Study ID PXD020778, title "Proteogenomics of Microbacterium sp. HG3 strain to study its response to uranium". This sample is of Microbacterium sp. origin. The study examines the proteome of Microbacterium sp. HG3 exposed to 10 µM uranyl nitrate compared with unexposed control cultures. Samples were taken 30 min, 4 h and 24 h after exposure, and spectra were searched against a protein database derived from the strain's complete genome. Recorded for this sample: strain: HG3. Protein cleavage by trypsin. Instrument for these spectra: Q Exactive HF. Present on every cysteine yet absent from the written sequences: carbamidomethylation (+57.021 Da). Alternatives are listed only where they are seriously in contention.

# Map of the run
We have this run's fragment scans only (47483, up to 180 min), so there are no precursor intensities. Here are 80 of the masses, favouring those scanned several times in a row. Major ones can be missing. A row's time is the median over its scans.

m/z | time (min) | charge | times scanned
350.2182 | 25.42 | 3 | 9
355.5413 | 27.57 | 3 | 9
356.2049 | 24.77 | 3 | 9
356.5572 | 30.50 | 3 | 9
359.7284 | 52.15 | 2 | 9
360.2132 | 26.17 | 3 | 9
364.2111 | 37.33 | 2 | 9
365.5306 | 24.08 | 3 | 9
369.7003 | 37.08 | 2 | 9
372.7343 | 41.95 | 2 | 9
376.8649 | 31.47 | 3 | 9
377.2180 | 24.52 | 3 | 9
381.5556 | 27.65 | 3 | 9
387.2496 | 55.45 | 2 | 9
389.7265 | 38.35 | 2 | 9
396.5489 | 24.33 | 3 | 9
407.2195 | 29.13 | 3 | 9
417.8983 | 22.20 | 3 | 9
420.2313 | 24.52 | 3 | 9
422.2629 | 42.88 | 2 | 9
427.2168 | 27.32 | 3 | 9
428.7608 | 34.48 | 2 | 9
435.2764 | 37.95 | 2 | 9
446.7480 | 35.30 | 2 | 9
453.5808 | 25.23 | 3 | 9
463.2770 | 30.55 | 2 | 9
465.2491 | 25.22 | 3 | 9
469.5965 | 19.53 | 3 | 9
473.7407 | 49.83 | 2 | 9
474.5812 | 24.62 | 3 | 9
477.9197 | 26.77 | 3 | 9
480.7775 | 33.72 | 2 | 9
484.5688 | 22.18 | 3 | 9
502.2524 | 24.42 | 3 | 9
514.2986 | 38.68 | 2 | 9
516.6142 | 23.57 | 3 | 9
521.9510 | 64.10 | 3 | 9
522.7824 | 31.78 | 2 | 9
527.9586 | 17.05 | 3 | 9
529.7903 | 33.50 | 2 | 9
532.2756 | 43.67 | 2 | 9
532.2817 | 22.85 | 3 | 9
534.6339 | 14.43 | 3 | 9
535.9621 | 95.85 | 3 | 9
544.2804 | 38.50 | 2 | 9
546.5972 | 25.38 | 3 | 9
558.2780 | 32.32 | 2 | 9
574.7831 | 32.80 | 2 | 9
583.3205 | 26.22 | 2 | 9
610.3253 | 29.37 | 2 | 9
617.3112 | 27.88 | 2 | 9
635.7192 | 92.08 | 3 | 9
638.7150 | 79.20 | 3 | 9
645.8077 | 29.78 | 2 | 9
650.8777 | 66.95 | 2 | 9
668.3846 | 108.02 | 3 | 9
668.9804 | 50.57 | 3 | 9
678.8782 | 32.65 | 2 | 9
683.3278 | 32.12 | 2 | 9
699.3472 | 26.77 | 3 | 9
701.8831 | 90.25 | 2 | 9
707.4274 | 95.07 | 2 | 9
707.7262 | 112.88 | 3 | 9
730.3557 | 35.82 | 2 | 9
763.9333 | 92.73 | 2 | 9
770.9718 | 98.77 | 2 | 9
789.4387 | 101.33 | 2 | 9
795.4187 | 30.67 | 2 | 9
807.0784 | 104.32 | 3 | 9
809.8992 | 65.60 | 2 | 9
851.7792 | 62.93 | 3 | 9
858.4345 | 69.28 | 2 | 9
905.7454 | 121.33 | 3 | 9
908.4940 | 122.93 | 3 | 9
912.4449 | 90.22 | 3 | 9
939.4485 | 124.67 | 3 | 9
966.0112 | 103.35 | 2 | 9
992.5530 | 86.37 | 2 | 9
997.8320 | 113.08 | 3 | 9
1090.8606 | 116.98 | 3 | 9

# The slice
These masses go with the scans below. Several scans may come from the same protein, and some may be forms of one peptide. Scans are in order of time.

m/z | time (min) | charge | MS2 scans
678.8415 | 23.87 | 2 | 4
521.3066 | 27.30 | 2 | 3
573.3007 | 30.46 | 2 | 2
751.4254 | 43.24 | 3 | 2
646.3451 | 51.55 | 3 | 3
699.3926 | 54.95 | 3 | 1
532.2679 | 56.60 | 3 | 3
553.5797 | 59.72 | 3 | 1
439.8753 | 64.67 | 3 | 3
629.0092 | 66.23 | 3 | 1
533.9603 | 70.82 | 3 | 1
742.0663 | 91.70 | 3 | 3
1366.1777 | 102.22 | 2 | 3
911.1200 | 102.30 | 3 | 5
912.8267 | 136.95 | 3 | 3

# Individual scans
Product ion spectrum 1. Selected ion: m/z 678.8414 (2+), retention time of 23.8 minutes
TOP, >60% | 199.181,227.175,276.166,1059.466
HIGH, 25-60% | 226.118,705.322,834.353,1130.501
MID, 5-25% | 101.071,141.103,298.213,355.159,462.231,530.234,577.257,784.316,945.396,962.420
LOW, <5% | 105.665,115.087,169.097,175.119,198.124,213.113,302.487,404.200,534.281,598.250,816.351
Leading candidate: LIAPQEGADADTR (99%)
Annotated peaks: 276.17 is y(2), 199.18 is a(2), 227.18 is b(2), 1059.47 is y(10), 834.35 is y(8), 226.12 is internal PQ, 705.32 is y(7), 1130.50 is y(11), 962.42 is y(9), 355.16 is internal PQE, 462.23 is y(4), 101.07 is Q immonium, 945.40 is y(9)-17, 298.21 is b(3), 530.23 is y(10)^2, 141.10 is internal AP-28, 577.26 is y(5), 598.25 is internal PQEGAD, 175.12 is y(1), 816.35 is y(8)-18, 169.10 is internal AP, 198.12 is internal PQ-28

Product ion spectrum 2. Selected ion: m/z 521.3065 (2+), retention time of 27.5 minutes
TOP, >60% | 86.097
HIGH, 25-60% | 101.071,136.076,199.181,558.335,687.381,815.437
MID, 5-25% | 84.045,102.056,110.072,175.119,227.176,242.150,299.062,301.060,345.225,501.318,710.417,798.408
Leading candidate: LLQEGGVVAR (99%)
Annotated peaks: 86.10 is L/I immonium, 199.18 is a(2), 815.44 is y(8), 558.34 is y(6), 687.38 is y(7), 101.07 is Q immonium, 227.18 is b(2), 798.41 is y(8)-17, 84.05 is E-18 immonium, 175.12 is y(1), 242.15 is internal LQ, 345.23 is y(3), 501.32 is y(5), 102.06 is E immonium

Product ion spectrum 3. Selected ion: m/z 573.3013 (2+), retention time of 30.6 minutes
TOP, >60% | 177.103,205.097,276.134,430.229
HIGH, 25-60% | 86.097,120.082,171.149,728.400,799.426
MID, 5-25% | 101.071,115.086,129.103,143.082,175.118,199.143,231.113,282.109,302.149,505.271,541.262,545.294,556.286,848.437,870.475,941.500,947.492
Leading candidate: GFAAAGIQPGEK (90%)
Annotated peaks: 430.23 is y(4), 205.10 is b(2), 177.10 is a(2), 276.13 is b(3), 120.08 is F immonium, 728.40 is y(7), 799.43 is y(8), 86.10 is L/I immonium, 941.50 is y(10), 541.26 is y(5)-17, 870.48 is y(9), 143.08 is internal AA, 101.07 is Q immonium, 115.09 is internal AA-28, 129.10 is y(1)-18

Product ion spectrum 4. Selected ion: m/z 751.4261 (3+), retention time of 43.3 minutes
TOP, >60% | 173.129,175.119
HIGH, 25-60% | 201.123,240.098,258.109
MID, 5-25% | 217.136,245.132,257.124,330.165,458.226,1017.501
Leading candidate: SIEQQPSLPPVLRPANPPRR (60%)
From: UDP-N-acetylmuramoyl-L-alanyl-D-glutamate--2, 6-diaminopimelate ligase (NMQ05_10660, A0ACD4B1X1, Microbacterium maritypicum), if the peptide is right
Annotated peaks: 175.12 is y(1), 173.13 is a(2), 240.10 is internal EQ-18, 201.12 is b(2), 258.11 is internal EQ, 257.12 is internal QQ, 330.17 is b(3), 458.23 is b(4)

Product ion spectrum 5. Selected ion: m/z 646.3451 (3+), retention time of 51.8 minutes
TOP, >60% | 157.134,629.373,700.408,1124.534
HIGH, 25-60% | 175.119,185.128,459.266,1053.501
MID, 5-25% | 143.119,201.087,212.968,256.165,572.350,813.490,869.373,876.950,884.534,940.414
Leading candidate: ALAENPRDADAIAGLGQVR (75%); ALAENPRDADALAGLGQVR (25%)
Annotated peaks (first sequence): 700.41 is y(7), 629.37 is y(6), 157.13 is a(2), 1124.53 is b(11), 185.13 is b(2), 459.27 is y(4), 1053.50 is b(10), 175.12 is y(1), 256.17 is b(3), 813.49 is y(8), 876.95 is y(17)^2, 572.35 is y(5), 884.53 is y(9), 201.09 is internal AE

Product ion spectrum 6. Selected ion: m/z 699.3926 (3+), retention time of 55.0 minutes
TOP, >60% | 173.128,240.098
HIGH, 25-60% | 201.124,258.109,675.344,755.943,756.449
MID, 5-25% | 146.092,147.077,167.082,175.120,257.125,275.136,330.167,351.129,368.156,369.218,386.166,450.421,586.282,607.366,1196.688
Leading candidate: SIEQQPSLPPVLRPANPPR (90%)
From: UDP-N-acetylmuramoyl-L-alanyl-D-glutamate--2, 6-diaminopimelate ligase (NMQ05_10660, A0ACD4B1X1, Microbacterium maritypicum)
Annotated peaks: 173.13 is a(2), 240.10 is internal EQ-18, 756.45 is y(14)^2+i, 201.12 is b(2), 258.11 is internal EQ, 755.94 is y(14)^2, 257.13 is internal QQ, 330.17 is b(3), 586.28 is b(5), 386.17 is internal EQQ, 368.16 is internal EQQ-18, 1196.69 is y(11)-17, 607.37 is y(11)^2, 175.12 is y(1), 369.22 is y(3)

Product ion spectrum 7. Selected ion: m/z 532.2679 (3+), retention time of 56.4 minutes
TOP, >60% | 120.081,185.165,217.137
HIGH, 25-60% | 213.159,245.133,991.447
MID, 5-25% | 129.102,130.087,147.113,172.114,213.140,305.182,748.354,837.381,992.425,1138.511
Leading candidate: VLMLFGADGDRDASK (90%)
From: UDP-N-acetylmuramoyl-L-alanyl-D-glutamate--2, 6-diaminopimelate ligase (NMQ05_10660, A0ACD4B1X1, Microbacterium maritypicum)
Annotated peaks: 185.17 is a(2), 217.14 is internal LM-28, 120.08 is F immonium, 213.16 is b(2), 245.13 is internal LM, 991.45 is y(10), 1138.51 is y(11), 129.10 is y(1)-18, 748.35 is y(7), 130.09 is y(1)-17, 305.18 is y(3), 147.11 is y(1)

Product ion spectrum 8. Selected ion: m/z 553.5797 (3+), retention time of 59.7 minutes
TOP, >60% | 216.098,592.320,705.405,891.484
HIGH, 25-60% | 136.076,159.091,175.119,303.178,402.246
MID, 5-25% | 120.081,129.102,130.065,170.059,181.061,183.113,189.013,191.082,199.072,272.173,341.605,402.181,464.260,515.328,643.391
Leading candidate: unassigned

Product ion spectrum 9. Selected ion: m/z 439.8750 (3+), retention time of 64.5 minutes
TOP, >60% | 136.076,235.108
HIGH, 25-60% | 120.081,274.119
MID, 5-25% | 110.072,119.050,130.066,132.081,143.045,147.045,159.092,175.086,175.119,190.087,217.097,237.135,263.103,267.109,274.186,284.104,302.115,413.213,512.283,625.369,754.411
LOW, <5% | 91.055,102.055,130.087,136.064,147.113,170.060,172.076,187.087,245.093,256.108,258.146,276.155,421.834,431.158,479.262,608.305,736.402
Leading candidate: DFDWEIVHEK (99%)
Annotated peaks: 235.11 is a(2), 120.08 is F immonium, 274.12 is internal DW-28, 754.41 is y(6), 159.09 is W immonium, 130.07 is y(2)-17^2, 413.21 is y(3), 302.12 is internal DW, 625.37 is y(5), 512.28 is y(4), 110.07 is H immonium, 263.10 is b(2), 267.11 is internal HE, 237.14 is internal VH, 258.15 is y(2)-18, 431.16 is internal DWE, 736.40 is y(6)-18, 245.09 is b(2)-18, 147.11 is y(1), 276.16 is y(2), 130.09 is y(1)-17, 479.26 is internal EIVH, 102.06 is E immonium

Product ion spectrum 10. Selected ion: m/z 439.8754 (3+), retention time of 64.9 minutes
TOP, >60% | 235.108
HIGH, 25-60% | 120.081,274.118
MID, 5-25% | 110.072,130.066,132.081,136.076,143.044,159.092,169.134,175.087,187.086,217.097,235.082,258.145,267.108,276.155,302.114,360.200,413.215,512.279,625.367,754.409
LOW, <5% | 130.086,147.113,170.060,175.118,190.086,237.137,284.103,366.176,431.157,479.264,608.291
Same precursor as scan 9 and at about the same time. The peaks in common include that scan's y(1), y(2), y(3), y(4), y(5) and y(6).
Leading candidate: DFDWEIVHEK (99%)
Annotated peaks: 235.11 is a(2), 120.08 is F immonium, 274.12 is internal DW-28, 754.41 is y(6), 130.07 is y(2)-17^2, 413.22 is y(3), 625.37 is y(5), 159.09 is W immonium, 302.11 is internal DW, 267.11 is internal HE, 512.28 is y(4), 110.07 is H immonium, 276.16 is y(2), 258.15 is y(2)-18, 479.26 is internal EIVH, 366.18 is internal VHE, 130.09 is y(1)-17, 237.14 is internal VH, 431.16 is internal DWE, 147.11 is y(1)

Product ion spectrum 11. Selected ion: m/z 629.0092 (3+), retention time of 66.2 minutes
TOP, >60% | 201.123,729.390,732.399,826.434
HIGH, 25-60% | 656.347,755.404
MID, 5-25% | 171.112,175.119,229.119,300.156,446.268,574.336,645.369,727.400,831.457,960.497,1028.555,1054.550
Leading candidate: ERAVEAVAVEVSAQALSR (99%)
From: UDP-N-acetylmuramoyl-L-alanyl-D-glutamate--2, 6-diaminopimelate ligase (NMQ05_10660, A0ACD4B1X1, Microbacterium maritypicum)
Annotated peaks: 732.40 is y(7), 826.43 is b(8), 201.12 is internal LS, 755.40 is b(7), 656.35 is b(6), 645.37 is y(6), 1054.55 is b(10), 171.11 is internal AV, 831.46 is y(8), 960.50 is y(9), 229.12 is internal VE, 574.34 is y(5), 175.12 is y(1), 446.27 is y(4), 300.16 is internal AVE

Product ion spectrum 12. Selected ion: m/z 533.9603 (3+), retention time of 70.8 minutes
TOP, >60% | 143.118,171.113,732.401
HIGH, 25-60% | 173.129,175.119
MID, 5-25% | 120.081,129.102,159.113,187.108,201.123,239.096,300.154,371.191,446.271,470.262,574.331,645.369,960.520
Compared with scan 11, this peptide measures about 285.15 Da lighter. The peaks in common include that scan's y(1), y(4), y(5), y(6) and y(7). Shifted by that mass: that scan's b(6) to 371.19 (b(4) here), b(7) to 470.26 (b(5) here).
Leading candidate: AVEAVAVEVSAQALSR (99%)
From: UDP-N-acetylmuramoyl-L-alanyl-D-glutamate--2, 6-diaminopimelate ligase (NMQ05_10660, A0ACD4B1X1, Microbacterium maritypicum)
Annotated peaks: 143.12 is a(2), 732.40 is y(7), 171.11 is b(2), 175.12 is y(1), 173.13 is internal LS-28, 159.11 is internal VS-28, 574.33 is y(5), 446.27 is y(4), 187.11 is internal VS, 470.26 is b(5), 960.52 is y(9), 645.37 is y(6), 300.15 is b(3), 371.19 is b(4), 201.12 is internal LS

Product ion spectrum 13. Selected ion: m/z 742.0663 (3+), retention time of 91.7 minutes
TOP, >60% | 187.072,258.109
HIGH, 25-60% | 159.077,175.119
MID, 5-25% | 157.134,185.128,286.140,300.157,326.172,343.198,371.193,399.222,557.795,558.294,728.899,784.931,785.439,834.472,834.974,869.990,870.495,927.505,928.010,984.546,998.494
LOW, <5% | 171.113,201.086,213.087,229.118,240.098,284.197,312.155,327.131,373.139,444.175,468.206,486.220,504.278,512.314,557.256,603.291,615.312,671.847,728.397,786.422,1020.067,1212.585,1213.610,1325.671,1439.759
Leading candidate: GEALDAVILLDVPREESLER (99%)
Annotated peaks: 187.07 is b(2), 258.11 is b(3), 159.08 is a(2), 175.12 is y(1), 300.16 is internal ALD, 928.01 is y(16)^2+i, 157.13 is internal AL-28, 785.44 is y(13)^2+i, 286.14 is internal DAV, 834.97 is y(14)^2+i, 927.51 is y(16)^2, 784.93 is y(13)^2, 371.19 is b(4), 343.20 is a(4), 870.50 is y(15)^2+i, 998.49 is y(8)-17, 185.13 is internal AL, 558.29 is y(9)^2+i, 557.80 is y(9)^2, 869.99 is y(15)^2, 399.22 is internal LDAV, 834.47 is y(14)^2, 229.12 is internal LD, 468.21 is b(5)-18, 728.40 is y(12)^2, 201.09 is internal EA, 557.26 is b(6), 486.22 is b(5), 1325.67 is y(11)-17, 240.10 is b(3)-18, 1212.59 is y(10)-17, 312.16 is internal DVP, 615.31 is y(10)^2, 504.28 is y(4), 671.85 is y(11)^2, 171.11 is internal AV, 284.20 is internal AVI

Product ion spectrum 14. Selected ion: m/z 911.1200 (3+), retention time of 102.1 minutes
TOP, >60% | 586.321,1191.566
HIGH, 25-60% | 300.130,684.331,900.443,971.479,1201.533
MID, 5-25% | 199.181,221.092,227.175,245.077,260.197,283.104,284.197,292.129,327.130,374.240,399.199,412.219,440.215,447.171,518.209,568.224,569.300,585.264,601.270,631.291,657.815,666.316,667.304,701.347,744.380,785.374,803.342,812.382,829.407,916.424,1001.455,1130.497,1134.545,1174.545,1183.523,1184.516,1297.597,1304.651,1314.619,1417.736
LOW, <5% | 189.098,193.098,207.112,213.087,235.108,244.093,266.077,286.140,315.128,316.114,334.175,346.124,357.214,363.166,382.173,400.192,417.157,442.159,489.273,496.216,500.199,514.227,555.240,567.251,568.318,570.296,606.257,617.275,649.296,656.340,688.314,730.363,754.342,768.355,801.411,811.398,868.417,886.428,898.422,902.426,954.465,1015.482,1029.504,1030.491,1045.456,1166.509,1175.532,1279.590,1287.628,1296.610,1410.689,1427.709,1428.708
Leading candidate: NGQVDAVTTDEAILIGYAAQDPDNLK (99%)
Annotated peaks: 586.32 is y(5), 1191.57 is y(11), 900.44 is y(8), 1201.53 is b(12), 300.13 is b(3), 684.33 is b(7), 971.48 is y(9), 701.35 is y(6), 1134.55 is y(10), 1304.65 is y(12), 1314.62 is b(13), 829.41 is y(7), 283.10 is b(3)-17, 399.20 is b(4), 812.38 is y(7)-17, 374.24 is y(3), 585.26 is b(6), 667.30 is b(7)-17, 327.13 is internal PDN, 1130.50 is b(11), 199.18 is internal IL-28, 292.13 is internal GYA, 1417.74 is y(13), 447.17 is internal TTDE, 1184.52 is b(12)-17, 227.18 is internal IL, 440.22 is internal PDNL, 785.37 is b(8), 1183.52 is b(12)-18, 284.20 is internal LIG, 1297.60 is b(13)-17, 1174.55 is y(11)-17, 260.20 is y(2), 245.08 is internal DE, 1001.46 is b(10), 666.32 is b(7)-18, 221.09 is internal GY, 193.10 is internal GY-28, 1428.71 is b(14)+i, 363.17 is internal GYAA, 514.23 is b(5), 334.18 is internal IGY, 1427.71 is b(14), 316.11 is internal DEA, 567.25 is b(6)-18, 811.40 is y(7)-18, 1296.61 is b(13)-18, 235.11 is internal YA, 346.12 is internal TDE, 357.21 is y(3)-17, 1410.69 is b(14)-17, 489.27 is y(4), 886.43 is b(9), 207.11 is internal YA-28, 213.09 is internal DP, 768.36 is b(8)-17, 286.14 is internal VDA, 868.42 is b(9)-18, 315.13 is internal AQD, 496.22 is b(5)-18, 442.16 is internal DPDN, 382.17 is b(4)-17, 244.09 is internal QD, 656.34 is a(7), 1287.63 is y(12)-17

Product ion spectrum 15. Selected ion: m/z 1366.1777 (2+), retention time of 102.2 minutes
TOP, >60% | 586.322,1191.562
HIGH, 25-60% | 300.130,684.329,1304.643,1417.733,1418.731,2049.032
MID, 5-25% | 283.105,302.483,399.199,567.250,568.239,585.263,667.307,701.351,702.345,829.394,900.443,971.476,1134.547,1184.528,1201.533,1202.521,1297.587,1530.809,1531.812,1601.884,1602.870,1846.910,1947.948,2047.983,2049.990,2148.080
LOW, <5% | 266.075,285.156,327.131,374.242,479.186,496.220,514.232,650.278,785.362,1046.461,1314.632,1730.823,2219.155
Same neutral mass as scan 14, at another charge and at about the same time. Shared peaks include that scan's y(6), y(7), y(8), y(9), y(10), y(11), y(12) and y(13).
Leading candidate: NGQVDAVTTDEAILIGYAAQDPDNLK (99%)
Annotated peaks: 586.32 is y(5), 1191.56 is y(11), 1418.73 is y(13)+i, 300.13 is b(3), 1417.73 is y(13), 1304.64 is y(12), 684.33 is b(7), 900.44 is y(8), 971.48 is y(9), 667.31 is b(7)-17, 585.26 is b(6), 568.24 is b(6)-17, 1531.81 is y(14)+i, 399.20 is b(4), 1530.81 is y(14), 1134.55 is y(10), 701.35 is y(6), 283.11 is b(3)-17, 1201.53 is b(12), 829.39 is y(7), 567.25 is b(6)-18, 1184.53 is b(12)-17, 1601.88 is y(15), 1297.59 is b(13)-17, 2047.98 is y(19), 327.13 is internal PDN, 1314.63 is b(13), 285.16 is internal GQV, 374.24 is y(3), 514.23 is b(5), 496.22 is b(5)-18

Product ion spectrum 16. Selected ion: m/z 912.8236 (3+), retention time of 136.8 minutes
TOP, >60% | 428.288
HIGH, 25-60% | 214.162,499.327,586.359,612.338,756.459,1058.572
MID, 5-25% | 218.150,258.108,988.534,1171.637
Leading candidate: LAAADAVIAAADGGIDAVIACAGISAPIAK (90%)
Annotated peaks: 428.29 is y(4), 1058.57 is y(11), 612.34 is b(7), 499.33 is y(5), 756.46 is y(8), 586.36 is y(6), 218.15 is y(2), 1171.64 is y(12), 258.11 is internal AAD

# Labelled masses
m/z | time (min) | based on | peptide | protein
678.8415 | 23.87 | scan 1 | LIAPQEGADADTR | -
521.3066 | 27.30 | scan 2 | LLQEGGVVAR | -
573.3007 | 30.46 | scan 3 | GFAAAGIQPGEK | -
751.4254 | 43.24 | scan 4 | SIEQQPSLPPVLRPANPPRR (uncertain) | UDP-N-acetylmuramoyl-L-alanyl-D-glutamate--2, 6-diaminopimelate ligase (A0ACD4B1X1), if the peptide is right
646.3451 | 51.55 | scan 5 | ALAENPRDADAIAGLGQVR (I or L uncertain) | -
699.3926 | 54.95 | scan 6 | SIEQQPSLPPVLRPANPPR | UDP-N-acetylmuramoyl-L-alanyl-D-glutamate--2, 6-diaminopimelate ligase (A0ACD4B1X1)
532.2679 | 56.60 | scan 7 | VLMLFGADGDRDASK | UDP-N-acetylmuramoyl-L-alanyl-D-glutamate--2, 6-diaminopimelate ligase (A0ACD4B1X1)
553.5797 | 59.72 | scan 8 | not assigned | -
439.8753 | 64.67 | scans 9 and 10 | DFDWEIVHEK | -
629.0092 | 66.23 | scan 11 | ERAVEAVAVEVSAQALSR | UDP-N-acetylmuramoyl-L-alanyl-D-glutamate--2, 6-diaminopimelate ligase (A0ACD4B1X1)
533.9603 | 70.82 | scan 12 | AVEAVAVEVSAQALSR | UDP-N-acetylmuramoyl-L-alanyl-D-glutamate--2, 6-diaminopimelate ligase (A0ACD4B1X1)
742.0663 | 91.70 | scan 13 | GEALDAVILLDVPREESLER | -
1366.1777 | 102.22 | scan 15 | NGQVDAVTTDEAILIGYAAQDPDNLK | -
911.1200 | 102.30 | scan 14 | NGQVDAVTTDEAILIGYAAQDPDNLK | -
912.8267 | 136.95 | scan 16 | LAAADAVIAAADGGIDAVIACAGISAPIAK | -

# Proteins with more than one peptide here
- Scans 6, 7, 11 and 12: 4 peptides of UDP-N-acetylmuramoyl-L-alanyl-D-glutamate--2, 6-diaminopimelate ligase (NMQ05_10660, A0ACD4B1X1, Microbacterium maritypicum). These scans cover residues 2-20, 193-210 and 406-420 of its 540 residues. Scan 4 may belong here too.